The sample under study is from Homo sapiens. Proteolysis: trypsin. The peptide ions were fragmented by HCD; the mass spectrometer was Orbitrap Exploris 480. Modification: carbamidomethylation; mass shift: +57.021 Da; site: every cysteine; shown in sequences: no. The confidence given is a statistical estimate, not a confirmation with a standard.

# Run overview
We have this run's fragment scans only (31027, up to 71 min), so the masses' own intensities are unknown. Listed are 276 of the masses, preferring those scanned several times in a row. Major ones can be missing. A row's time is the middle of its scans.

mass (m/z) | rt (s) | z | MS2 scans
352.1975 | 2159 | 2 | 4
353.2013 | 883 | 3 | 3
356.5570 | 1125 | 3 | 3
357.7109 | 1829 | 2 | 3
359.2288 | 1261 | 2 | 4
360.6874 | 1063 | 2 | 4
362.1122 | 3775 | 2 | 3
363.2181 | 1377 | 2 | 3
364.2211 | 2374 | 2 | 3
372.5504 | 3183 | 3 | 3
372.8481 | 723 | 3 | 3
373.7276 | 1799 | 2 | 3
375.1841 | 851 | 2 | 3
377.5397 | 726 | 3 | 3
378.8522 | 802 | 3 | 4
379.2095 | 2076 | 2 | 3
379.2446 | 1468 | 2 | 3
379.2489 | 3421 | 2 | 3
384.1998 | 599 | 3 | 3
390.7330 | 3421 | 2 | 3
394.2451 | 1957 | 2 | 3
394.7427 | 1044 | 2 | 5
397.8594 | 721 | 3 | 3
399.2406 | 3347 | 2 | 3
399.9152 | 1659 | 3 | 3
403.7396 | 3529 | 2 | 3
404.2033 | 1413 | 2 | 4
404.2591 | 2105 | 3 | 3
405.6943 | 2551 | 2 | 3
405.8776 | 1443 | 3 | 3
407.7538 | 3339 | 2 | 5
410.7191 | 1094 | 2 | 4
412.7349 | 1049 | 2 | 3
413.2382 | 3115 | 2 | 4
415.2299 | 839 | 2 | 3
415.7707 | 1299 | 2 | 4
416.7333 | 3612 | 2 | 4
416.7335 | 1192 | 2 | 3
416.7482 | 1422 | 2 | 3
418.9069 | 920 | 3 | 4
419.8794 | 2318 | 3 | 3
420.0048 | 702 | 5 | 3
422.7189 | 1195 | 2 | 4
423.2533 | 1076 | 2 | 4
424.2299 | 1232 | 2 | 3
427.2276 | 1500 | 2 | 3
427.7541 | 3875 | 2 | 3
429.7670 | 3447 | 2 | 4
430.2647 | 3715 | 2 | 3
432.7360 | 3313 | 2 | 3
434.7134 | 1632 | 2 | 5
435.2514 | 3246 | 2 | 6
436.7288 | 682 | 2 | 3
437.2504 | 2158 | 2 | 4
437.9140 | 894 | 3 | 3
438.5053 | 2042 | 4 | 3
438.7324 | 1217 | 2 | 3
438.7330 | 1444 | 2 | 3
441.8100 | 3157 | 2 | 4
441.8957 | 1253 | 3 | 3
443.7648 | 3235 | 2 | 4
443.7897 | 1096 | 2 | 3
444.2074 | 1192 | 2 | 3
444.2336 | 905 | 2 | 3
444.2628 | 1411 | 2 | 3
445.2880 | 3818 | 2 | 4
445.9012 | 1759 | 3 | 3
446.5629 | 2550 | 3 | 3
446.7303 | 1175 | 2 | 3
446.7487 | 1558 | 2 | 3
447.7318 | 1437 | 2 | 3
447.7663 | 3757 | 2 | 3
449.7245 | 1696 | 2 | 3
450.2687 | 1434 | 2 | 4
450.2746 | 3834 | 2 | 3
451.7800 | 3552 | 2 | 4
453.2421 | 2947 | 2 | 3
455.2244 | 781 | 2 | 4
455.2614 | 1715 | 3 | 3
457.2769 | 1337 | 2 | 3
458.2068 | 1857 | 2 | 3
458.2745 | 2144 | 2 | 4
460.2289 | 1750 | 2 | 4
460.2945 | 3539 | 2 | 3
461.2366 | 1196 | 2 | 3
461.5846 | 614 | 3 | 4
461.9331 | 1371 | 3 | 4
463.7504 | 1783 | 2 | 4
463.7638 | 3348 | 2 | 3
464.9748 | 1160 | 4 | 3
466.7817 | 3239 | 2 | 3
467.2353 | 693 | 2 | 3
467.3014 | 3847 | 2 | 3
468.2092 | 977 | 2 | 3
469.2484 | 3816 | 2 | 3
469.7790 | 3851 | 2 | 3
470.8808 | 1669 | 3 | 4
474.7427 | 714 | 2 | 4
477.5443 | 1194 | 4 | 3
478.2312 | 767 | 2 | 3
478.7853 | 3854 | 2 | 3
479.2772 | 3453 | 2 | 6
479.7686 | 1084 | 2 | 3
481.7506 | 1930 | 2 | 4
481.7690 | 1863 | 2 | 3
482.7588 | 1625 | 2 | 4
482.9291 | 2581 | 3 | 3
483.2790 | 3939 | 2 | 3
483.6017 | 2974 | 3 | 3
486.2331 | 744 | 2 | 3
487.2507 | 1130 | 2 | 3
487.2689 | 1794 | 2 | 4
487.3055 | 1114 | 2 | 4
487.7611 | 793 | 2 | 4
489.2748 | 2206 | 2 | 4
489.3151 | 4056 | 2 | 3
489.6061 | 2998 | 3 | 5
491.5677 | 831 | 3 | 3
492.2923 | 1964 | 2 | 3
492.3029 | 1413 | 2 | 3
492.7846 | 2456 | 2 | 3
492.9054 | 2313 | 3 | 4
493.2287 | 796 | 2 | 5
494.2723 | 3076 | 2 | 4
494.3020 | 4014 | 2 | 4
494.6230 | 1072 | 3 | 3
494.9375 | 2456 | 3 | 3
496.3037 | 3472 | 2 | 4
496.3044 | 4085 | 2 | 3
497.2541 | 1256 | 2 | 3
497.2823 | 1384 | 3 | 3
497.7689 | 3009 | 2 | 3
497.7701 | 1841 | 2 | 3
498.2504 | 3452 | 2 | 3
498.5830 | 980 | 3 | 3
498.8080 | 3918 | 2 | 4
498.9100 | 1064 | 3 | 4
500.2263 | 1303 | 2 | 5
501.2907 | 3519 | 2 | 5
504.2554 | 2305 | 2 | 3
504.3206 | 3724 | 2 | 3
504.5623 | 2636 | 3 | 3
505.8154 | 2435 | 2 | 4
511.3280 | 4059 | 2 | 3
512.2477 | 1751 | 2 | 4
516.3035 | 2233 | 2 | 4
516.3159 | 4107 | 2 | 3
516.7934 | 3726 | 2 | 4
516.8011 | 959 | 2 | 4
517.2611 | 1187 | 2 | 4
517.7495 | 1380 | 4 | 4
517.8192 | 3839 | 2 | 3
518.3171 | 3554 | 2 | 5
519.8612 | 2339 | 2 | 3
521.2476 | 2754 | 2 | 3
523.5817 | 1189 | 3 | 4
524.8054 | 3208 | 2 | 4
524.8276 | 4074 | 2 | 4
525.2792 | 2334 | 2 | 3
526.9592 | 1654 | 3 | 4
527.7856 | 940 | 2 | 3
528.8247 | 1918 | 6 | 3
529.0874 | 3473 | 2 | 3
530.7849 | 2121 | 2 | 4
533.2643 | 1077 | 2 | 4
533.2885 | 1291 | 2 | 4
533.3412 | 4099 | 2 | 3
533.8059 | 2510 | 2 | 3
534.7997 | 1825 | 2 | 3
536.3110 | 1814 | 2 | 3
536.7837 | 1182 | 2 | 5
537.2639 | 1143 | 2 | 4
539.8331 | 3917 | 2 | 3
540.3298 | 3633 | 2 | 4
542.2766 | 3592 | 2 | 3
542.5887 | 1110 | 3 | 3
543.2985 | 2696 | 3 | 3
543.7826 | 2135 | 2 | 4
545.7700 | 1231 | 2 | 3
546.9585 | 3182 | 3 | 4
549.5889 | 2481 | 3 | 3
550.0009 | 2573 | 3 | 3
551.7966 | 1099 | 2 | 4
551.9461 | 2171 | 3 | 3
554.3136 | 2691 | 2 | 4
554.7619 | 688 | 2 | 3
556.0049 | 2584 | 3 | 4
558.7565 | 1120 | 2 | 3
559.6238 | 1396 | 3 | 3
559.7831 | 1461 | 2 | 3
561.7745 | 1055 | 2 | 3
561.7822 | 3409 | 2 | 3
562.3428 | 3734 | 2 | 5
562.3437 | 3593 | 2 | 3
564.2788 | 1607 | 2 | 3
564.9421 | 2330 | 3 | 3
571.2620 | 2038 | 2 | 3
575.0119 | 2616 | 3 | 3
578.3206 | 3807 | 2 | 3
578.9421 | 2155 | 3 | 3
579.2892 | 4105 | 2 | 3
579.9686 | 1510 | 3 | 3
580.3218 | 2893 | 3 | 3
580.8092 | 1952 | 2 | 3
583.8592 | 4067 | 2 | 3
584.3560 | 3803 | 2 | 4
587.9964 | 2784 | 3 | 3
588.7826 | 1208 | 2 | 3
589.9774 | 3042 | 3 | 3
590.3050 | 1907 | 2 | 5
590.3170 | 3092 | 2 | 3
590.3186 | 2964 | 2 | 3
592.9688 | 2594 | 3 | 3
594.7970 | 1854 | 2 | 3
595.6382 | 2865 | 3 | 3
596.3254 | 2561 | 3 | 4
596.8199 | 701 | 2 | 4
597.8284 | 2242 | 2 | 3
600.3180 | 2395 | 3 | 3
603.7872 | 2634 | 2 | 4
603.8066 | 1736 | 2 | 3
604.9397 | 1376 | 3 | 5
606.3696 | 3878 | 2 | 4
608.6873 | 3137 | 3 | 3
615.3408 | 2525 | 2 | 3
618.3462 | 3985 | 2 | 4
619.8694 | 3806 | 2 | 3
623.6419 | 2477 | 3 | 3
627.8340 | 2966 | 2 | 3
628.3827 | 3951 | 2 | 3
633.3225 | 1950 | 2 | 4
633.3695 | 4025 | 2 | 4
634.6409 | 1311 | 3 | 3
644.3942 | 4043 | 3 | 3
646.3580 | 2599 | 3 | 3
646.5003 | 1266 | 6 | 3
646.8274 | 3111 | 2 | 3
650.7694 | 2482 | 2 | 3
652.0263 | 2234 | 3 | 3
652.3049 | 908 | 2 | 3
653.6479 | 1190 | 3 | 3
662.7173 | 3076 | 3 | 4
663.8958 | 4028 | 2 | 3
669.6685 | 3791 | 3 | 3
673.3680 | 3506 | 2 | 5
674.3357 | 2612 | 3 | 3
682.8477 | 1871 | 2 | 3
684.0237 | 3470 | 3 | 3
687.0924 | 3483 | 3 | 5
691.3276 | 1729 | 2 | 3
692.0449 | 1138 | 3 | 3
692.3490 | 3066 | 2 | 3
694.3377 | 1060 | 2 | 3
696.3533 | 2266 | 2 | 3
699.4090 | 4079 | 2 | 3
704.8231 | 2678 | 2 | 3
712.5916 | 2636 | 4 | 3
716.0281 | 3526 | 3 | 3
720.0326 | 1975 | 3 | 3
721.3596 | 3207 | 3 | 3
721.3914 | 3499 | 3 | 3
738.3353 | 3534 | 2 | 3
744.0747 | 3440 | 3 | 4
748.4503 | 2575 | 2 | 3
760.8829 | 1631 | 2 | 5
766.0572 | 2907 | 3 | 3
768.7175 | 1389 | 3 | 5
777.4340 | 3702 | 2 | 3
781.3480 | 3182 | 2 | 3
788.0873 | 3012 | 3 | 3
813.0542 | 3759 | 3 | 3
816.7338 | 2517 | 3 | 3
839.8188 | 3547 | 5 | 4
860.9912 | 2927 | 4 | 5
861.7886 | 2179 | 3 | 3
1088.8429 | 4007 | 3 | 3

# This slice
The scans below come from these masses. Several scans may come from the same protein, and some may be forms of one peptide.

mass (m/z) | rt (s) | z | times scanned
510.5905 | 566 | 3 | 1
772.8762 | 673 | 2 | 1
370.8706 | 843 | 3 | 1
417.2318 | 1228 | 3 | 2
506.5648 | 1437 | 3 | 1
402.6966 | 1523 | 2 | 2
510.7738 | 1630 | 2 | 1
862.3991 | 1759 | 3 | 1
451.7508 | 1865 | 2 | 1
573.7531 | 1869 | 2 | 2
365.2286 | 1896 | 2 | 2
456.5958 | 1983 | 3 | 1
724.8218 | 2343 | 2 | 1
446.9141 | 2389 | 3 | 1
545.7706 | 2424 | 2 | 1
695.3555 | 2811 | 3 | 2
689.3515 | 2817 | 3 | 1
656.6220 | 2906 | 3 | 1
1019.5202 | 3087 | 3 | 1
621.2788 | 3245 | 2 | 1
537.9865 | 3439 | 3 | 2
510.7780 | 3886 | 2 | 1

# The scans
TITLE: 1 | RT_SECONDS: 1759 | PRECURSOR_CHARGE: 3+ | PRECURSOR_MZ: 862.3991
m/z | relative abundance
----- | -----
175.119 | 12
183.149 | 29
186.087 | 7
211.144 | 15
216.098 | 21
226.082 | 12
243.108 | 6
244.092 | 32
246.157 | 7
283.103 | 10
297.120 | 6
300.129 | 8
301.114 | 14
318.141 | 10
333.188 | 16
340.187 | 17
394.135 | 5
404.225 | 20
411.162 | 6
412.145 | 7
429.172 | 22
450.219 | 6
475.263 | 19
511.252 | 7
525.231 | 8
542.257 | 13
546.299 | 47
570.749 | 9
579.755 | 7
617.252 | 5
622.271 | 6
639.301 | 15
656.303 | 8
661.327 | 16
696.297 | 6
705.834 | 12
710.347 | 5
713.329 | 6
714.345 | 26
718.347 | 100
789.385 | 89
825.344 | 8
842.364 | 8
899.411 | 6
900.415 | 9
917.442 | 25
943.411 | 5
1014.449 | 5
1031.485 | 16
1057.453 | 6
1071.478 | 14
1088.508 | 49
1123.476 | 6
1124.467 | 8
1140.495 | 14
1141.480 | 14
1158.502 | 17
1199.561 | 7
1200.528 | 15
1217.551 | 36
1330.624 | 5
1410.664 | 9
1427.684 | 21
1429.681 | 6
Match: NEGQLNGETNTPIEGNQAGDAAASAR
ID confidence: confident
Other contenders: nothing close
Source protein: Protein SON (SON, P18583)
Peaks accounted for:
175.12	y1
246.16	y2
333.19	y3
404.23	y4
475.26	y5
546.30	y6
661.33	y7
718.35	y8
789.39	y9
917.44	y10
1031.49	y11
1088.51	y12
1217.55	y13
1330.62	y14
1427.68	y15
714.35	y15++
244.09	b2
301.11	b3
429.17	b4
542.26	b5
656.30	b6
842.36	b8
943.41	b9
1057.45	b10
1158.50	b11
900.42	y10-NH3
450.22	y10-H2O++
1071.48	y12-NH3
1200.53	y13-NH3
1410.66	y15-NH3
705.83	y15-NH3++
226.08	b2-H2O
283.10	b3-H2O
411.16	b4-H2O
412.15	b4-NH3
525.23	b5-NH3
696.30	b7-NH3
825.34	b8-NH3
1140.50	b11-H2O
1141.48	b11-NH3
216.10	a2
183.15	int(PI-CO)
186.09	int(GQ)
211.14	int(PI)
243.11	int(NQ)
300.13	int(GNQ)
340.19	int(PIE)
511.25	int(PIEGN)

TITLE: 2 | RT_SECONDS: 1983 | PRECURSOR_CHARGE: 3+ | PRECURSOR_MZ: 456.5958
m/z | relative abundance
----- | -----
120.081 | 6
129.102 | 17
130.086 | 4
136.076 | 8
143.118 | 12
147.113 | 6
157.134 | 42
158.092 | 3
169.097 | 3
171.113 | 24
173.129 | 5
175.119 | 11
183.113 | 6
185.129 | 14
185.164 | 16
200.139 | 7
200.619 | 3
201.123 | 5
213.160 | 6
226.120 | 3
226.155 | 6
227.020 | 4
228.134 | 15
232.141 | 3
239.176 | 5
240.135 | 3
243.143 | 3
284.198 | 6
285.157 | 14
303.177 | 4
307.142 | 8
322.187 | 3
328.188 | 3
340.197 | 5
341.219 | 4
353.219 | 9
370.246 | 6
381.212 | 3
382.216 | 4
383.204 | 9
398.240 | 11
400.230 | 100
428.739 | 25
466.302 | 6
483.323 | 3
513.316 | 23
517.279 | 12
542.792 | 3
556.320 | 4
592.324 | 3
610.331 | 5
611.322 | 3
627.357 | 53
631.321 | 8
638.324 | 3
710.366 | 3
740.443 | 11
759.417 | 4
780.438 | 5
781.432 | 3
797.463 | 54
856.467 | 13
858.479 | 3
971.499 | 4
Match: AIVIDPKNPLCK
ID confidence: confident
Other contenders: nothing close
Source protein: Cell division cycle protein 27 homolog (CDC27, P30260)
Peaks accounted for:
147.11	y1
307.14	y2
517.28	y4
631.32	y5
759.42	y6
856.47	y7
428.74	y7++
971.50	y8
542.79	y9++
592.32	y10++
185.13	b2
284.20	b3
129.10	y1-H2O
130.09	y1-NH3
157.13	a2
328.19	int(VID)
340.20	int(PKN)
710.37	int(PKNPLC)
Likely co-fragmented peptide: LGLNLPAGR/2 at m/z 455.78, with b2 171.11, y1 175.12, y2 232.14, y3 303.18, b4 398.24, y4 400.23, y5 513.32, y6 627.36, y7 740.44, y8 797.46

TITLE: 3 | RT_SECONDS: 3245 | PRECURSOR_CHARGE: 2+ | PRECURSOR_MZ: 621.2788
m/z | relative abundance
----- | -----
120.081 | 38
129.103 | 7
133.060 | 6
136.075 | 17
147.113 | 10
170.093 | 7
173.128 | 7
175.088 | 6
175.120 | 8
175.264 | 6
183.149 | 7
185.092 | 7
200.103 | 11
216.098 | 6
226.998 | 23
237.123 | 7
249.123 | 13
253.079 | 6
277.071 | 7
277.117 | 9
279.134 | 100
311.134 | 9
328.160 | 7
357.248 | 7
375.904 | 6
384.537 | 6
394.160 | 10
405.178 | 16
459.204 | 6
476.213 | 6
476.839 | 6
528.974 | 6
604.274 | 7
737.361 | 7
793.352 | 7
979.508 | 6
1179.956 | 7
Match: FEQAQMLDPY
ID confidence: confident
Other contenders: nothing close
Source protein: Anaphase-promoting complex subunit 7 (ANAPC7, Q9UJX3)
Peaks accounted for:
279.13	y2
394.16	y3
277.12	b2
405.18	b3
476.21	b4
604.27	b5
249.12	a2
200.10	int(QA)
328.16	int(QAQ)
459.20	int(QAQM)
120.08	imm(F)
136.08	imm(Y)

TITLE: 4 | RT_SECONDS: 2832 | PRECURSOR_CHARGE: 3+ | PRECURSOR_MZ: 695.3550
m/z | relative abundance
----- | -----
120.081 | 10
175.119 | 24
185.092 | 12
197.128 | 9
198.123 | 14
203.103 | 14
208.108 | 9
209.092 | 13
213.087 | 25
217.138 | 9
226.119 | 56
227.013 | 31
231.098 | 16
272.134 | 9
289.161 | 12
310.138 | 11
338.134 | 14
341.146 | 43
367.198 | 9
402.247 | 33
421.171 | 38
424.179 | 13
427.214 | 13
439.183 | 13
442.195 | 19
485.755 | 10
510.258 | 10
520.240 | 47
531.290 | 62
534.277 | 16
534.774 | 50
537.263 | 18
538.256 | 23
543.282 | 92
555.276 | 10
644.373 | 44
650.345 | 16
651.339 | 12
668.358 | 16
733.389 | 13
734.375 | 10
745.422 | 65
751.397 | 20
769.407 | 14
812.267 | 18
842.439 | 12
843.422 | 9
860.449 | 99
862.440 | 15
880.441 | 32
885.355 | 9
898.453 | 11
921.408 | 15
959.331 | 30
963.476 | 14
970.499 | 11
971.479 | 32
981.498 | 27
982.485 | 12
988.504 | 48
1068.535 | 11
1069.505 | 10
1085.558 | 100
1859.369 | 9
Match: QPETVLTETPQDTIELNR
ID confidence: confident
Other contenders: nothing close
Source protein: Cell division cycle protein 27 homolog (CDC27, P30260)
Peaks accounted for:
175.12	y1
289.16	y2
402.25	y3
531.29	y4
644.37	y5
745.42	y6
860.45	y7
988.50	y8
1085.56	y9
543.28	y9++
226.12	b2
555.28	b5
668.36	b6
769.41	b7
898.45	b8
272.13	y2-NH3
842.44	y7-H2O
843.42	y7-NH3
970.50	y8-H2O
971.48	y8-NH3
485.76	y8-H2O++
1068.54	y9-NH3
534.28	y9-H2O++
534.77	y9-NH3++
208.11	b2-H2O
209.09	b2-NH3
338.13	b3-NH3
439.18	b4-NH3
537.26	b5-H2O
538.26	b5-NH3
650.35	b6-H2O
651.34	b6-NH3
751.40	b7-H2O
880.44	b8-H2O
981.50	b9-H2O
982.49	b9-NH3
198.12	a2
203.10	int(ET-CO)
213.09	int(ET-H2O)
231.10	int(ET)
341.15	int(PQD)
442.20	int(TPQD)

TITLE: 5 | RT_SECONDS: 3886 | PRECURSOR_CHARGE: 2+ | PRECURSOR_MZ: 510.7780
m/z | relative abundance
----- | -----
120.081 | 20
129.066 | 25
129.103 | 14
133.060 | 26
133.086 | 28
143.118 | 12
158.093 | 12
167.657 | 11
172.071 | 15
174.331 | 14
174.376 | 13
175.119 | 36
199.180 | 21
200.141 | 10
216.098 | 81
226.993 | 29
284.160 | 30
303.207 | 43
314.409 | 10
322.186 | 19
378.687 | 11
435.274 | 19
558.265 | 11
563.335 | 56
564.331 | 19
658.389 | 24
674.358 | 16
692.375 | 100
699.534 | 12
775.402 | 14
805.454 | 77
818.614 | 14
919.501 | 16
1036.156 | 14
Match: TNIEQIFR
ID confidence: confident
Other contenders: nothing close
Source protein: Protein SON (SON, P18583)
Peaks accounted for:
175.12	y1
322.19	y2
435.27	y3
563.34	y4
692.38	y5
805.45	y6
919.50	y7
216.10	b2
158.09	y1-NH3
674.36	y5-H2O
120.08	imm(F)

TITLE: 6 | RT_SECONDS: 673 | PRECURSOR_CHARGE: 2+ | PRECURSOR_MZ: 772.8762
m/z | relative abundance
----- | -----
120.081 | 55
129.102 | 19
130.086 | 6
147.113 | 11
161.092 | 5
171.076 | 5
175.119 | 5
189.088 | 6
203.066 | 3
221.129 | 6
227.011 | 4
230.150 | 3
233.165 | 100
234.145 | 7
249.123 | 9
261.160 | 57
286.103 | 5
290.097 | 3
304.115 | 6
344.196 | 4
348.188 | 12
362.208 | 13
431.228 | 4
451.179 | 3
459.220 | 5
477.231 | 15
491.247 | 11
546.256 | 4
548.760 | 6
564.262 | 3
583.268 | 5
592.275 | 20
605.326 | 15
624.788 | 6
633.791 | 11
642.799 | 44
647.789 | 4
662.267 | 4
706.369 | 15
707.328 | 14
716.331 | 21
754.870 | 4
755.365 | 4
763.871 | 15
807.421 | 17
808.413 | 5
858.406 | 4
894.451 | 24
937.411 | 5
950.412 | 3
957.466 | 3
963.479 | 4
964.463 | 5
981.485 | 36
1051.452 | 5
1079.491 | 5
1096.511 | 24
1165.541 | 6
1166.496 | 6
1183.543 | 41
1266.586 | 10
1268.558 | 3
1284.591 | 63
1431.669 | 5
Match: LFTSDSSTTKENSK
ID confidence: confident
Other contenders: nothing close
Source protein: Cell division cycle protein 27 homolog (CDC27, P30260)
Peaks accounted for:
147.11	y1
234.15	y2
348.19	y3
477.23	y4
605.33	y5
706.37	y6
807.42	y7
894.45	y8
981.49	y9
491.25	y9++
1096.51	y10
548.76	y10++
1183.54	y11
592.28	y11++
1284.59	y12
642.80	y12++
1431.67	y13
716.33	y13++
261.16	b2
362.21	b3
564.26	b5
129.10	y1-H2O
130.09	y1-NH3
459.22	y4-H2O
963.48	y9-H2O
964.46	y9-NH3
1079.49	y10-NH3
1165.54	y11-H2O
583.27	y11-H2O++
1266.59	y12-H2O
633.79	y12-H2O++
707.33	y13-H2O++
344.20	b3-H2O
431.23	b4-H2O
546.26	b5-H2O
647.79	b12-NH3++
233.17	a2
763.87	p-H2O++
161.09	int(TS-CO)
171.08	int(TS-H2O)
189.09	int(TS)
203.07	int(SD)
221.13	int(FT-CO)
230.15	int(TK)
249.12	int(FT)
286.10	int(TSD-H2O)
290.10	int(SDS)
304.12	int(TSD)
451.18	int(FTSD)
120.08	imm(F)

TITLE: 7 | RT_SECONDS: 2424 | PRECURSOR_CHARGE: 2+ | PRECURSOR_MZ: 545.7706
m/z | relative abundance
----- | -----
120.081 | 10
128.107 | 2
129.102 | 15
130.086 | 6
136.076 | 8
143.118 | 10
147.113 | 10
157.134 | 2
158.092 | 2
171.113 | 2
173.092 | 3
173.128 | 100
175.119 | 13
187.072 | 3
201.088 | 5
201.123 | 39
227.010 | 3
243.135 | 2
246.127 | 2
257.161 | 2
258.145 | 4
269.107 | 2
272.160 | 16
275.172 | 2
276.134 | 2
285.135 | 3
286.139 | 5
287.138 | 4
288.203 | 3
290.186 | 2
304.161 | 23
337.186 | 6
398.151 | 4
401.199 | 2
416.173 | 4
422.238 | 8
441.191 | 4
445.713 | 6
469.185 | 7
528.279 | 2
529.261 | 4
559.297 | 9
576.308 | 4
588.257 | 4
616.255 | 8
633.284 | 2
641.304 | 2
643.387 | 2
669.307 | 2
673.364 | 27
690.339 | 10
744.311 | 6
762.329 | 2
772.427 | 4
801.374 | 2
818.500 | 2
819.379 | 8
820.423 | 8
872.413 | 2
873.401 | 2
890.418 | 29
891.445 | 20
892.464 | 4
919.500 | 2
Match: SLAEMHFQK
ID confidence: confident
Other contenders: nothing close
Source protein: Cell division cycle protein 27 homolog (CDC27, P30260)
Peaks accounted for:
147.11	y1
275.17	y2
422.24	y3
559.30	y4
690.34	y5
819.38	y6
890.42	y7
445.71	y7++
201.12	b2
272.16	b3
401.20	b4
669.31	b6
129.10	y1-H2O
130.09	y1-NH3
257.16	y2-H2O
258.15	y2-NH3
801.37	y6-H2O
872.41	y7-H2O
873.40	y7-NH3
173.13	a2
641.30	a6
173.09	int(AE-CO)
201.09	int(AE)
269.11	int(MH)
276.13	int(FQ)
285.14	int(HF)
398.15	int(EMH)
416.17	int(MHF)
469.19	int(AEMH)
120.08	imm(F)

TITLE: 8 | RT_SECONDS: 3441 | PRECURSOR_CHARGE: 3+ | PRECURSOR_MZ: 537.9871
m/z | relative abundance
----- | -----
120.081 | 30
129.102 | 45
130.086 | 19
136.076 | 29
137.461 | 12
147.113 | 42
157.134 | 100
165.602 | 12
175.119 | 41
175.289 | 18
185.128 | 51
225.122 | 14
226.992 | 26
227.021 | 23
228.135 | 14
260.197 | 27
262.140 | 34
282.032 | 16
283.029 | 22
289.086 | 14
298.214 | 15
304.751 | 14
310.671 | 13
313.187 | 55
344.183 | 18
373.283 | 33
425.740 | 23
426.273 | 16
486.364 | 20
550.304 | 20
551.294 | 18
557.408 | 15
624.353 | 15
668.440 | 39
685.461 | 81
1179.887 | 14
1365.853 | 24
Match: AIQLNSNSVQALLLK
ID confidence: confident
Other contenders: nothing close
Source protein: Anaphase-promoting complex subunit 7 (ANAPC7, Q9UJX3)
Peaks accounted for:
147.11	y1
260.20	y2
373.28	y3
486.36	y4
557.41	y5
685.46	y6
185.13	b2
313.19	b3
426.27	b4
129.10	y1-H2O
130.09	y1-NH3
668.44	y6-NH3
157.13	a2
228.14	int(LN)
298.21	int(ALL)

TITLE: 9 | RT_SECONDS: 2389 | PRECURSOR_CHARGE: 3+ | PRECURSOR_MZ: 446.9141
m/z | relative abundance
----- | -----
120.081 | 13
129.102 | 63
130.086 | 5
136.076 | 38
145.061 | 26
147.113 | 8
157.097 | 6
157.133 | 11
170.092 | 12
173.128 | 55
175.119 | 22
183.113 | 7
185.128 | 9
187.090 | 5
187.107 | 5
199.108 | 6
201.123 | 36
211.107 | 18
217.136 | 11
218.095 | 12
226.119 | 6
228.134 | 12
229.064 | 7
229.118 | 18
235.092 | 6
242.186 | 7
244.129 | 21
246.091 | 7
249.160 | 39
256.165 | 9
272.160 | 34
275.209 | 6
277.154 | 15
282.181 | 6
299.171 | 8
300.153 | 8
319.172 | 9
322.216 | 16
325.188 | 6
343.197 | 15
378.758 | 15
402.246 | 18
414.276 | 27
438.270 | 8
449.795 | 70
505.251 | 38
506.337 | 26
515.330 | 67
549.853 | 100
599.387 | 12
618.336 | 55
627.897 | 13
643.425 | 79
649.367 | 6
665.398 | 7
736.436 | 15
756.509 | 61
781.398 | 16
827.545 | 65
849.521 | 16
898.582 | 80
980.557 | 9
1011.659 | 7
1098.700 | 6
Match: INMMLANLYKK
ID confidence: probable
Other contenders: nothing close
Source protein: Anaphase-promoting complex subunit 7 (ANAPC7, Q9UJX3)
Peaks accounted for:
147.11	y1
275.21	y2
438.27	y3
665.40	y5
736.44	y6
849.52	y7
980.56	y8
228.13	b2
129.10	y1-H2O
130.09	y1-NH3
211.11	b2-NH3
136.08	imm(Y)

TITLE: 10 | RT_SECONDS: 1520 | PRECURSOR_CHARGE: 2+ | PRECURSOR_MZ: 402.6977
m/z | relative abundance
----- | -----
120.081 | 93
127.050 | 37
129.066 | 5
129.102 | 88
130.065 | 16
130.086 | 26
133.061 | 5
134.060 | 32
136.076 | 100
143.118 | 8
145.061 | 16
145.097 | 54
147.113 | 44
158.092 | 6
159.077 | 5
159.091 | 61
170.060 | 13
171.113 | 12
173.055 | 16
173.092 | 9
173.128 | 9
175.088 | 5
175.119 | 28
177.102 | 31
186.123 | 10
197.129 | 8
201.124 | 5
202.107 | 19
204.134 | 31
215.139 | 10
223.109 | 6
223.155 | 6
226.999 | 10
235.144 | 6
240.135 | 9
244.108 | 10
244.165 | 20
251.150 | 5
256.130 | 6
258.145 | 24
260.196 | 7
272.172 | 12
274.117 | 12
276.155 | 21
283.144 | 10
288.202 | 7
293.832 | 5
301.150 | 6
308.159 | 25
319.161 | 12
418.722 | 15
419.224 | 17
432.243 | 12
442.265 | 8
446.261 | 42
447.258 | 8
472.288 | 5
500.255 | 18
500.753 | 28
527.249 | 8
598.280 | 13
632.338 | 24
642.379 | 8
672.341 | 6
Match: GDWGIEK
ID confidence: probable
Other contenders: nothing close
Source protein: HMG box transcription factor BBX (BBX, Q8WY36)
Peaks accounted for:
147.11	y1
276.16	y2
446.26	y4
632.34	y5
173.06	b2
129.10	y1-H2O
130.09	y1-NH3
258.15	y2-H2O
308.16	y5-NH3++
145.06	a2
159.09	imm(W)

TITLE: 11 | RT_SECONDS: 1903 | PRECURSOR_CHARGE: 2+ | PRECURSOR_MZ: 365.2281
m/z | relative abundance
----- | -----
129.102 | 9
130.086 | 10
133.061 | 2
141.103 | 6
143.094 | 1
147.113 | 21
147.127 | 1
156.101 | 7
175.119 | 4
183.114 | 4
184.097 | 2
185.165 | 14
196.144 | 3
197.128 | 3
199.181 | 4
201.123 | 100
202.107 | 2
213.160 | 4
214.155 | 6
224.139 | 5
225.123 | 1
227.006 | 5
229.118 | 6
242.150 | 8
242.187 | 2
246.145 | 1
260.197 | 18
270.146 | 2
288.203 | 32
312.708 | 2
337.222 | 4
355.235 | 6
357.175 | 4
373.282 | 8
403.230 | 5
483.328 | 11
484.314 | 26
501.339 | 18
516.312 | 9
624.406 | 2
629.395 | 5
Match: DLAGLLK
ID confidence: possible
Other contenders: DIAGLLK [possible]
Mass alone cannot separate the I and L versions.
Source protein: Rho GTPase-activating protein 11A (ARHGAP11A, Q6P4F7) (or a close relative)
Peaks accounted for (best match):
147.11	y1
260.20	y2
373.28	y3
501.34	y5
229.12	b2
357.18	b4
129.10	y1-H2O
130.09	y1-NH3
242.19	y2-H2O
484.31	y5-NH3
201.12	a2
242.15	int(LAG)
355.24	int(LAGL)

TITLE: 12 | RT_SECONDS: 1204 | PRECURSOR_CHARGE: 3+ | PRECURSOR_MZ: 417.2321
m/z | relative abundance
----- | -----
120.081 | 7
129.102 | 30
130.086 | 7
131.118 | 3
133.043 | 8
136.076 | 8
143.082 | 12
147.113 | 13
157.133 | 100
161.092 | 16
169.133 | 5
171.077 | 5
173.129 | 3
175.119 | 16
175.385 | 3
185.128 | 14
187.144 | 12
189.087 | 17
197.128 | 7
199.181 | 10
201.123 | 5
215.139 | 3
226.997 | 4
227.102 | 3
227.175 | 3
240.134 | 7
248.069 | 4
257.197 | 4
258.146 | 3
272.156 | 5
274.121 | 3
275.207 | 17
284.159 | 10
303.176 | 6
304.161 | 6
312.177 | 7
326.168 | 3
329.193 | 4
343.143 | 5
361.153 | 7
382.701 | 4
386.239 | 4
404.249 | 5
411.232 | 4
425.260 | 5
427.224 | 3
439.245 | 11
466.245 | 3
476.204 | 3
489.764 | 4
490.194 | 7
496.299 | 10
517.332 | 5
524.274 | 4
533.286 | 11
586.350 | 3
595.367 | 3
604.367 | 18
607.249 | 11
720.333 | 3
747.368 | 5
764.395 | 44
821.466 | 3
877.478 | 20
Match: AISTICSLEKK
ID confidence: confident
Other contenders: nothing close
Source protein: Anaphase-promoting complex subunit 7 (ANAPC7, Q9UJX3)
Peaks accounted for:
147.11	y1
275.21	y2
404.25	y3
517.33	y4
604.37	y5
764.40	y6
382.70	y6++
877.48	y7
439.25	y7++
489.76	y8++
533.29	y9++
185.13	b2
272.16	b3
129.10	y1-H2O
130.09	y1-NH3
257.20	y2-H2O
386.24	y3-H2O
586.35	y5-H2O
747.37	y6-NH3
524.27	y9-H2O++
157.13	a2
411.23	p-H2O+++
161.09	int(ST-CO)
171.08	int(ST-H2O)
173.13	int(IS-CO)
187.14	int(TI-CO)
189.09	int(ST)
197.13	int(TI-H2O)
201.12	int(IS)
215.14	int(TI)
240.13	int(EK-H2O)
248.07	int(CS)
258.15	int(EK)
274.12	int(IC)
343.14	int(ICS-H2O)
361.15	int(ICS)
490.19	int(CSLE)
133.04	imm(C(cam))

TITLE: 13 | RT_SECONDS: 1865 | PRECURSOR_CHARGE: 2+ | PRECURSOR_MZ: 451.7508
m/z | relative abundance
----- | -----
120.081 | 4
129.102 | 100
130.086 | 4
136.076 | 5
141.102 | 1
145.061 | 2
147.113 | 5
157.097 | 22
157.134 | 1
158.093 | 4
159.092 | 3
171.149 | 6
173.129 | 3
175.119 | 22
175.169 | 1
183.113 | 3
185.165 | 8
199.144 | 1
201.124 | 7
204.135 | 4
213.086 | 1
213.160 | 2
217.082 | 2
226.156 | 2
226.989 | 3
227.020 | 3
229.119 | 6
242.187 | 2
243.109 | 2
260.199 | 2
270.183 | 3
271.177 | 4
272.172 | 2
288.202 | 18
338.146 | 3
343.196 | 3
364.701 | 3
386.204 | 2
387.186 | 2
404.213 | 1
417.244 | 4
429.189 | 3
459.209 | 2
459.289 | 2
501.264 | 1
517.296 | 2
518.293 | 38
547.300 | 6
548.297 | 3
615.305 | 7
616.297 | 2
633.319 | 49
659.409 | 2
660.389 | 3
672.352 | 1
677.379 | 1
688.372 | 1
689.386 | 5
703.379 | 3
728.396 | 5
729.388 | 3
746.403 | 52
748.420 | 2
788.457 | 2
Match: GVLDTELR
ID confidence: confident
Other contenders: nothing close
Source protein: Protein SON (SON, P18583)
Peaks accounted for:
175.12	y1
288.20	y2
417.24	y3
518.29	y4
633.32	y5
746.40	y6
157.10	b2
270.18	b3
615.31	b6
158.09	y1-NH3
271.18	y2-NH3
501.26	y4-NH3
616.30	y5-NH3
364.70	y6-H2O++
129.10	a2
242.19	a3
185.17	int(VL-CO)
201.12	int(LD-CO)
213.16	int(VL)
217.08	int(DT)
229.12	int(LD)
459.21	int(LDTE)

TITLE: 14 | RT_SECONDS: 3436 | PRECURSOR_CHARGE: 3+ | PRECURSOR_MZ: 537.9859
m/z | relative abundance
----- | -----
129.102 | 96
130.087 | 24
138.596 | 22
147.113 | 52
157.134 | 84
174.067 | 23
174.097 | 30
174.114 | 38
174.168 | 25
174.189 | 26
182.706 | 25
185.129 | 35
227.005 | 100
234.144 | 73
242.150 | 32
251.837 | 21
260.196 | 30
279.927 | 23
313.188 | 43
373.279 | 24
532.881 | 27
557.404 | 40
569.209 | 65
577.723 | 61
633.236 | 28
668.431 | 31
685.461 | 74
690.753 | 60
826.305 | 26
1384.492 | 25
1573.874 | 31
Same precursor as scan 8 and at about the same time. The peaks in common include that scan's b2, b3, y1, y2, y3, y5 and y6.
Match: AIQLNSNSVQALLLK
ID confidence: confident
Other contenders: nothing close
Source protein: Anaphase-promoting complex subunit 7 (ANAPC7, Q9UJX3)
Peaks accounted for:
147.11	y1
260.20	y2
373.28	y3
557.40	y5
685.46	y6
185.13	b2
313.19	b3
129.10	y1-H2O
130.09	y1-NH3
668.43	y6-NH3
157.13	a2

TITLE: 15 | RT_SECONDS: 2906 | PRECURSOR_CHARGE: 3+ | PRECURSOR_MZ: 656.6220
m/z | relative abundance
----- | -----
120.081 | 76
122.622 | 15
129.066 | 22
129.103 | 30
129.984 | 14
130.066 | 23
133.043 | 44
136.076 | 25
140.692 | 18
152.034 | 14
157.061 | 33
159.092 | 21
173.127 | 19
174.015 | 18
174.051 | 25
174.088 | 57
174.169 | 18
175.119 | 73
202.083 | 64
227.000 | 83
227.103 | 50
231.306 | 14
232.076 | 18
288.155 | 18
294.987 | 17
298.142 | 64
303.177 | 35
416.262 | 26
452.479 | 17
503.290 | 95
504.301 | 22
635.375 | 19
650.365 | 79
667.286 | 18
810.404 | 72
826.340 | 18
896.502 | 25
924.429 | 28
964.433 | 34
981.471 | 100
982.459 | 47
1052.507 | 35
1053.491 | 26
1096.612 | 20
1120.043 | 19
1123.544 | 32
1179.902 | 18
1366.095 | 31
Match: NSPEAWCAAGNCFSLQR
ID confidence: confident
Other contenders: nothing close
Source protein: Cell division cycle protein 27 homolog (CDC27, P30260)
Peaks accounted for:
175.12	y1
303.18	y2
416.26	y3
503.29	y4
650.37	y5
810.40	y6
924.43	y7
981.47	y8
1052.51	y9
1123.54	y10
202.08	b2
964.43	y8-NH3
667.29	b6-H2O
174.09	a2
129.07	int(AG)
227.10	int(PE)
232.08	int(CA)
298.14	int(PEA)
120.08	imm(F)
133.04	imm(C(cam))
159.09	imm(W)

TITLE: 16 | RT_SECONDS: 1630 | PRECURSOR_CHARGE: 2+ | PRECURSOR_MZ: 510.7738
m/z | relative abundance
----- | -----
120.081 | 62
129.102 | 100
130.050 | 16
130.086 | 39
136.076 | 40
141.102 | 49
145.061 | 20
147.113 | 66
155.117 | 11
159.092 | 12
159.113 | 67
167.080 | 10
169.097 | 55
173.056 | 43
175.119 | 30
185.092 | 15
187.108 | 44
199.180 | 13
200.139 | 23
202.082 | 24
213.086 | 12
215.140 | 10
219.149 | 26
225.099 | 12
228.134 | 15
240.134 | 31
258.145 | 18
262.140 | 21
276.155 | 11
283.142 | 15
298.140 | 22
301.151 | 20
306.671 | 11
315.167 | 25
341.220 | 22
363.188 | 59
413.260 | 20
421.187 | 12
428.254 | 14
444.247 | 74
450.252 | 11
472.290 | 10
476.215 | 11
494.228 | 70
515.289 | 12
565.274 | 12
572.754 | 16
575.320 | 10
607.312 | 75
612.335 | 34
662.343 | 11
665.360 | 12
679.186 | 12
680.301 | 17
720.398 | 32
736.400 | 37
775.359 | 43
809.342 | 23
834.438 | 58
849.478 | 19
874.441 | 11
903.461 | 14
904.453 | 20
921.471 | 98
Match: VSNLLMTDK
ID confidence: confident
Other contenders: nothing close
Source protein: Cyclin-dependent kinase 10 (CDK10, Q15131)
Peaks accounted for:
147.11	y1
262.14	y2
363.19	y3
494.23	y4
607.31	y5
720.40	y6
834.44	y7
921.47	y8
187.11	b2
301.15	b3
874.44	b8
129.10	y1-H2O
130.09	y1-NH3
476.22	y4-H2O
903.46	y8-H2O
904.45	y8-NH3
169.10	b2-H2O
283.14	b3-H2O
159.11	a2
200.14	int(NL-CO)
202.08	int(SN)
228.13	int(NL)
315.17	int(SNL)
341.22	int(NLL)
428.25	int(SNLL)

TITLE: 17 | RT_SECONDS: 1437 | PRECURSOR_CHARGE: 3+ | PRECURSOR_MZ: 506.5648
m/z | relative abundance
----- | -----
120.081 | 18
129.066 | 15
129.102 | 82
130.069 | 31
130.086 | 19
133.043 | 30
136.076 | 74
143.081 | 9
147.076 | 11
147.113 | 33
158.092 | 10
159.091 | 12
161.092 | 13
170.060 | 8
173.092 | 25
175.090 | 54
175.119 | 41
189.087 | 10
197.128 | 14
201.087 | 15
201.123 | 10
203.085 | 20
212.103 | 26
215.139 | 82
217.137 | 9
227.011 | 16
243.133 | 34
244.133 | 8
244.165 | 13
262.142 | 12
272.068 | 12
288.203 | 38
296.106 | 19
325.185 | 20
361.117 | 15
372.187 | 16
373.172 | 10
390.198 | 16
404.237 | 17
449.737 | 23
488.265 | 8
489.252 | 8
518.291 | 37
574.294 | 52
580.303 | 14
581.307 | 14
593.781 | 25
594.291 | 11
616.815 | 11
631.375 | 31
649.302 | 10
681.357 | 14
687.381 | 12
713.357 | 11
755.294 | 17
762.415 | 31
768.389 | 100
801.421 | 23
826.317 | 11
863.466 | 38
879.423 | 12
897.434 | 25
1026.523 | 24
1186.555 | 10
Match: MAECYTMLKQDK
ID confidence: confident
Other contenders: nothing close
Source protein: Anaphase-promoting complex subunit 7 (ANAPC7, Q9UJX3)
Peaks accounted for:
147.11	y1
262.14	y2
390.20	y3
518.29	y4
631.38	y5
762.42	y6
863.47	y7
1026.52	y8
1186.56	y9
593.78	y9++
203.09	b2
129.10	y1-H2O
130.09	y1-NH3
372.19	y3-H2O
373.17	y3-NH3
649.30	y10-H2O++
175.09	a2
361.12	int(AEC)
133.04	imm(C(cam))
136.08	imm(Y)

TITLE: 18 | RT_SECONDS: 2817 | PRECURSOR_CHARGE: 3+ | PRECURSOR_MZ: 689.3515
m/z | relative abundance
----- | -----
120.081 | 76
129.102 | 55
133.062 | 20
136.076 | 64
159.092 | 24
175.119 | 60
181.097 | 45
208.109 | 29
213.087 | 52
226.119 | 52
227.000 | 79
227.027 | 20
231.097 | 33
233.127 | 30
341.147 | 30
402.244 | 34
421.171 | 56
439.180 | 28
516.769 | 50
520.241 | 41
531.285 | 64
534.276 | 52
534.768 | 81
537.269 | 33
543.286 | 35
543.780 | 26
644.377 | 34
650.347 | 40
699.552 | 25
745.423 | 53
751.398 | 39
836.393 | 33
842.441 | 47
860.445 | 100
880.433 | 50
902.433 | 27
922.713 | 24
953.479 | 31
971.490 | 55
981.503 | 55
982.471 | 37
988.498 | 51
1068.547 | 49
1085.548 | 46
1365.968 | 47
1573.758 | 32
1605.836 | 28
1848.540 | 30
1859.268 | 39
Match: QPET(-h2o)VLTETPQDTIELNR
ID confidence: possible
Other contenders: QPE(-h2o)TVLTETPQDTIELNR [unlikely]; QPETVLTET(-h2o)PQDTIELNR [unlikely]; QPETVLTE(-h2o)TPQDTIELNR [unlikely]
These differ only in where the modification sits.
Source protein: Cell division cycle protein 27 homolog (CDC27, P30260)
Peaks accounted for (best match):
175.12	y1
402.24	y3
531.29	y4
644.38	y5
745.42	y6
860.45	y7
988.50	y8
1085.55	y9
543.29	y9++
226.12	b2
537.27	b5
650.35	b6
751.40	b7
880.43	b8
981.50	b9
842.44	y7-H2O
971.49	y8-NH3
1068.55	y9-NH3
534.28	y9-H2O++
534.77	y9-NH3++
208.11	b2-H2O
421.17	b4-NH3
520.24	b5-NH3
213.09	int(ET(-h2o))
231.10	int(TE)
341.15	int(PQD)

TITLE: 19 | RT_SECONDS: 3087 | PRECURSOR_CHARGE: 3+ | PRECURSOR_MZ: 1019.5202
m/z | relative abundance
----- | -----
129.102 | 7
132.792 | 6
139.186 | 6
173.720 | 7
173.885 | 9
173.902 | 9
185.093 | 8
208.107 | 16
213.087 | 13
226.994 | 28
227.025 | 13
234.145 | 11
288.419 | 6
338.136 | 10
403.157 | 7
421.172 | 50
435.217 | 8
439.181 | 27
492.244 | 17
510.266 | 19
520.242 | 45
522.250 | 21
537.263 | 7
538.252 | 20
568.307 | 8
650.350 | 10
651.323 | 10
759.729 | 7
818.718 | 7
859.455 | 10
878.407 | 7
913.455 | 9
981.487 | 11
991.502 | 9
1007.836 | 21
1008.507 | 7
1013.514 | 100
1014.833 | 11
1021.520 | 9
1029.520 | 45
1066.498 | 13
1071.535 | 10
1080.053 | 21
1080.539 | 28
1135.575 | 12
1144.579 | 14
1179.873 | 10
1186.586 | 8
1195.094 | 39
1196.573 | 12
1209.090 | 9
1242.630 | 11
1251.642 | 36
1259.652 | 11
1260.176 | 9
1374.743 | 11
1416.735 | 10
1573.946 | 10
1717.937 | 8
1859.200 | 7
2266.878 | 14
Against scan 4, the neutral mass is about 972.50 Da heavier. Moved by the same mass, divided by the ion's charge: scan 4's y3 to 1374.74 (y12 here), y6 to 1717.94 (y15 here), y9++ to 1029.52 (y18++ here).
Match: QPETVLTETPQDTIELNRLNLESSNSK
ID confidence: probable
Other contenders: nothing close
Source protein: Cell division cycle protein 27 homolog (CDC27, P30260)
Peaks accounted for:
234.15	y2
435.22	y4
522.25	y5
878.41	y8
991.50	y9
1374.74	y12
1717.94	y15
859.46	y15++
1029.52	y18++
1080.05	y19++
1144.58	y20++
1195.09	y21++
1251.64	y22++
129.10	y1-H2O
1071.54	y19-NH3++
1135.58	y20-H2O++
1186.59	y21-NH3++
1242.63	y22-H2O++
208.11	b2-H2O
338.14	b3-NH3
439.18	b4-NH3
537.26	b5-H2O
538.25	b5-NH3
650.35	b6-H2O
651.32	b6-NH3
981.49	b9-H2O
1259.65	b22-NH3++
1013.51	p-H2O+++

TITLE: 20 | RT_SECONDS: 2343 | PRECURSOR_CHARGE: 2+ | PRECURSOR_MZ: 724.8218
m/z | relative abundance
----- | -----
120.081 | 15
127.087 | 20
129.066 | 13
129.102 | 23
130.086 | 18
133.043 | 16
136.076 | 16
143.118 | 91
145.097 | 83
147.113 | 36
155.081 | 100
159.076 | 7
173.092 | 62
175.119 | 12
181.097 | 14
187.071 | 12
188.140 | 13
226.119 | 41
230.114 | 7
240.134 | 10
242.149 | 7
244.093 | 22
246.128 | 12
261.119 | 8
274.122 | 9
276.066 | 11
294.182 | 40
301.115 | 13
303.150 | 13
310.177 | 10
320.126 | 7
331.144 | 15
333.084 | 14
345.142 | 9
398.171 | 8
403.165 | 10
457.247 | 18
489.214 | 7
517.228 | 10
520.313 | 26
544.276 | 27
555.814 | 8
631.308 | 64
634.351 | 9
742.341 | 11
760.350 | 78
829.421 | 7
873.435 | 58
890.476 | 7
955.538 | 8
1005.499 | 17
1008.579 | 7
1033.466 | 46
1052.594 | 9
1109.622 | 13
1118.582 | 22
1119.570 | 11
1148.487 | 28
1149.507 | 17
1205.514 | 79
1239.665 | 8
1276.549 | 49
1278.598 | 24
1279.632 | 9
Match: ATAGDCLESSYFK
ID confidence: confident
Other contenders: nothing close
Source protein: Cyclin-dependent kinase 10 (CDK10, Q15131)
Peaks accounted for:
147.11	y1
294.18	y2
457.25	y3
544.28	y4
631.31	y5
760.35	y6
873.44	y7
1033.47	y8
1148.49	y9
1205.51	y10
1276.55	y11
173.09	b2
129.10	y1-H2O
130.09	y1-NH3
742.34	y6-H2O
155.08	b2-H2O
226.12	b3-H2O
398.17	b5-H2O
145.10	a2
129.07	int(AG)
230.11	int(TAG)
244.09	int(AGD)
246.13	int(CL-CO)
274.12	int(CL)
276.07	int(DC)
333.08	int(GDC)
345.14	int(TAGD)
403.17	int(CLE)
120.08	imm(F)
133.04	imm(C(cam))
136.08	imm(Y)

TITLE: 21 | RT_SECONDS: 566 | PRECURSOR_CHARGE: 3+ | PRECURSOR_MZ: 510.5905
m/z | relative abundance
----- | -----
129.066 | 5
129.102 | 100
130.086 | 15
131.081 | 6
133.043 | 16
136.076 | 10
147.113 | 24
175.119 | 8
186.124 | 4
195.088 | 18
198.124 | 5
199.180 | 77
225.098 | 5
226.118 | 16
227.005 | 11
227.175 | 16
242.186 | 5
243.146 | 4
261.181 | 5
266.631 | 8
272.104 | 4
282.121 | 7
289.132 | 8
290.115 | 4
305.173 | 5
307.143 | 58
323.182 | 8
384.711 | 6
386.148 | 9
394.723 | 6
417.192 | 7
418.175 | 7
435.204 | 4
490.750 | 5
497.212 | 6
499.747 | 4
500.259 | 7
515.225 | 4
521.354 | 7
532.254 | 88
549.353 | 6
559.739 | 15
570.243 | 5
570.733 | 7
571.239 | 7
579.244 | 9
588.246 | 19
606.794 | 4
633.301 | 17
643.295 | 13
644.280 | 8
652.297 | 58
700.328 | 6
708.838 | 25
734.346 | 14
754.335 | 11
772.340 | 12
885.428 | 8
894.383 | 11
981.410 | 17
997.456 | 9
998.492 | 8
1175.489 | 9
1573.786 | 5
Match: LLKGHSCTTPQCK
ID confidence: confident
Other contenders: nothing close
Source protein: Cell division cycle protein 27 homolog (CDC27, P30260)
Peaks accounted for:
147.11	y1
307.14	y2
435.20	y3
532.25	y4
266.63	y4++
633.30	y5
734.35	y6
894.38	y7
981.41	y8
559.74	y9++
1175.49	y10
588.25	y10++
652.30	y11++
708.84	y12++
227.18	b2
549.35	b5
129.10	y1-H2O
130.09	y1-NH3
289.13	y2-H2O
290.12	y2-NH3
417.19	y3-H2O
418.18	y3-NH3
515.23	y4-NH3
579.24	y10-H2O++
643.30	y11-H2O++
700.33	y12-NH3++
490.75	b9-H2O++
199.18	a2
521.35	a5
186.12	int(KG)
195.09	int(GH)
198.12	int(PQ-CO)
225.10	int(HS)
226.12	int(PQ)
242.19	int(LK)
282.12	int(GHS)
323.18	int(KGH)
386.15	int(PQC)
133.04	imm(C(cam))

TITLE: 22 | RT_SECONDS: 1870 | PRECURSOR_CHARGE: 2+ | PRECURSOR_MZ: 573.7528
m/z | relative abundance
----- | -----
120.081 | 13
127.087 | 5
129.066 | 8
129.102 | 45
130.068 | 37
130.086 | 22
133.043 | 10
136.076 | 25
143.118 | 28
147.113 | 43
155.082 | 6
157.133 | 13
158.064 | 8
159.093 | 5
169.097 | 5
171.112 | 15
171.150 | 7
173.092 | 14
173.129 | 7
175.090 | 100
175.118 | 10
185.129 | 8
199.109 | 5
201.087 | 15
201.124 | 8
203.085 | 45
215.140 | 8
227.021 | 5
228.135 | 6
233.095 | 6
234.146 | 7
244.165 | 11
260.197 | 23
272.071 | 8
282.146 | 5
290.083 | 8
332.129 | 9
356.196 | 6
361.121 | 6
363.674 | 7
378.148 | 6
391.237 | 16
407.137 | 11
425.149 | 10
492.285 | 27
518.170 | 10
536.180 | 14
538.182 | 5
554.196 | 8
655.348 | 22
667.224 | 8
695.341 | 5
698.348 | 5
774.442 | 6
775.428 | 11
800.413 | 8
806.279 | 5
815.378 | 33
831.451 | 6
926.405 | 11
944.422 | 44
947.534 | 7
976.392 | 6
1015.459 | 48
Compared with scan 17, the neutral mass is about 371.18 Da lighter. Shared peaks include scan 17's b2 and y1. Shifted by that mass: scan 17's y5 to 260.20 (y2 here), y6 to 391.24 (y3 here), y7 to 492.29 (y4 here), y8 to 655.35 (y5 here), y9 to 815.38 (y6 here).
Match: MAECYTMLK
ID confidence: confident
Other contenders: nothing close
Source protein: Anaphase-promoting complex subunit 7 (ANAPC7, Q9UJX3)
Peaks accounted for:
147.11	y1
260.20	y2
391.24	y3
492.29	y4
655.35	y5
815.38	y6
944.42	y7
1015.46	y8
203.09	b2
332.13	b3
129.10	y1-H2O
130.09	y1-NH3
926.41	y7-H2O
175.09	a2
173.09	int(AE-CO)
201.09	int(AE)
233.10	int(TM)
272.07	int(EC-H2O)
290.08	int(EC)
361.12	int(AEC)
407.14	int(CYT-H2O)
425.15	int(CYT)
133.04	imm(C(cam))
136.08	imm(Y)

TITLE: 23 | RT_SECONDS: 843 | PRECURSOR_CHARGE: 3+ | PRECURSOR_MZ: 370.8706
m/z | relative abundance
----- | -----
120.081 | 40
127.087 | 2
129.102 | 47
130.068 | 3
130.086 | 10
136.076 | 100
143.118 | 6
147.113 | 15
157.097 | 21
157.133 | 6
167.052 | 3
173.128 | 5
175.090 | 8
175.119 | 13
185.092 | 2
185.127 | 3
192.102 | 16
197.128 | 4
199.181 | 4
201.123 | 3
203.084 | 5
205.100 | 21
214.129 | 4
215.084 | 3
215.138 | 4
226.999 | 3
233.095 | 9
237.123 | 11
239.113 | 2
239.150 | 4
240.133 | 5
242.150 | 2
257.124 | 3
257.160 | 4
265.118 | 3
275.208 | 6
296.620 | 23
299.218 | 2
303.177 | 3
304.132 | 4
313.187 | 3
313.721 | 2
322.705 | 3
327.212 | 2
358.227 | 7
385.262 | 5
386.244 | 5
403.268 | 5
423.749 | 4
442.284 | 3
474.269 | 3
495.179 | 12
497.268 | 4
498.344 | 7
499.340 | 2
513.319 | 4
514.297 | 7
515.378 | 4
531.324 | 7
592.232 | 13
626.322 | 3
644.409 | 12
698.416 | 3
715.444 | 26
Match: YTMALQQKK
ID confidence: confident
Other contenders: nothing close
Source protein: Anaphase-promoting complex subunit 7 (ANAPC7, Q9UJX3)
Peaks accounted for:
147.11	y1
275.21	y2
403.27	y3
531.32	y4
644.41	y5
322.71	y5++
715.44	y6
358.23	y6++
423.75	y7++
474.27	y8++
265.12	b2
129.10	y1-H2O
130.09	y1-NH3
386.24	y3-NH3
514.30	y4-NH3
698.42	y6-NH3
237.12	a2
304.13	int(TMA)
313.19	int(ALQ)
136.08	imm(Y)

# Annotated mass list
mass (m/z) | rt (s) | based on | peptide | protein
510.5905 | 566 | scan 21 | LLKGHSCTTPQCK | CDC27
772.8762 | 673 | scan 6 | LFTSDSSTTKENSK | CDC27
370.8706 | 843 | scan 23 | YTMALQQKK | ANAPC7
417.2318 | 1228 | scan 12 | AISTICSLEKK | ANAPC7
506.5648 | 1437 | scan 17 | MAECYTMLKQDK | ANAPC7
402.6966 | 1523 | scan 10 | GDWGIEK | BBX
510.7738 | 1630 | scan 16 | VSNLLMTDK | CDK10
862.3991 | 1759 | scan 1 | NEGQLNGETNTPIEGNQAGDAAASAR | SON
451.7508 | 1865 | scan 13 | GVLDTELR | SON
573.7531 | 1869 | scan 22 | MAECYTMLK | ANAPC7
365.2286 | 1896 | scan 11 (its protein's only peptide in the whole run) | DLAGLLK (I or L uncertain) | ARHGAP11A (or a close relative) (rests on one peptide)
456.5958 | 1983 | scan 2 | AIVIDPKNPLCK | CDC27
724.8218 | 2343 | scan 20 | ATAGDCLESSYFK | CDK10
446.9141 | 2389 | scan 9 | INMMLANLYKK | ANAPC7
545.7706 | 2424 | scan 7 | SLAEMHFQK | CDC27
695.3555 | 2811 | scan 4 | QPETVLTETPQDTIELNR | CDC27
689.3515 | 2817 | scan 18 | QPET(-h2o)VLTETPQDTIELNR (site uncertain) | CDC27
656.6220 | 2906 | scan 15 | NSPEAWCAAGNCFSLQR | CDC27
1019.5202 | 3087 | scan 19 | QPETVLTETPQDTIELNRLNLESSNSK | CDC27
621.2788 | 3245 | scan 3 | FEQAQMLDPY | ANAPC7
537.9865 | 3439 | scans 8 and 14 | AIQLNSNSVQALLLK | ANAPC7
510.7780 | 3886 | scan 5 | TNIEQIFR | SON

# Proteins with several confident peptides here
- Scans 1, 5 and 13: 3 peptides of Protein SON (SON, P18583). These scans cover residues 3-10, 29-54 and 71-78 of its 2426 residues.
- Scans 2, 4, 6, 7, 15, 18, 19 and 21: 7 peptides of Cell division cycle protein 27 homolog (CDC27, P30260). These scans cover residues 60-72, 197-223, 381-394, 565-581, 652-660 and 695-706 of its 824 residues.
- Scans 3, 8, 9, 12, 14, 17, 22 and 23: 7 peptides of Anaphase-promoting complex subunit 7 (ANAPC7, Q9UJX3). These scans cover residues 66-74, 108-119, 137-147, 220-230, 260-269 and 331-345 of its 565 residues.
- Scans 16 and 20: 2 peptides of Cyclin-dependent kinase 10 (CDK10, Q15131). These scans cover residues 166-174 and 312-324 of its 360 residues.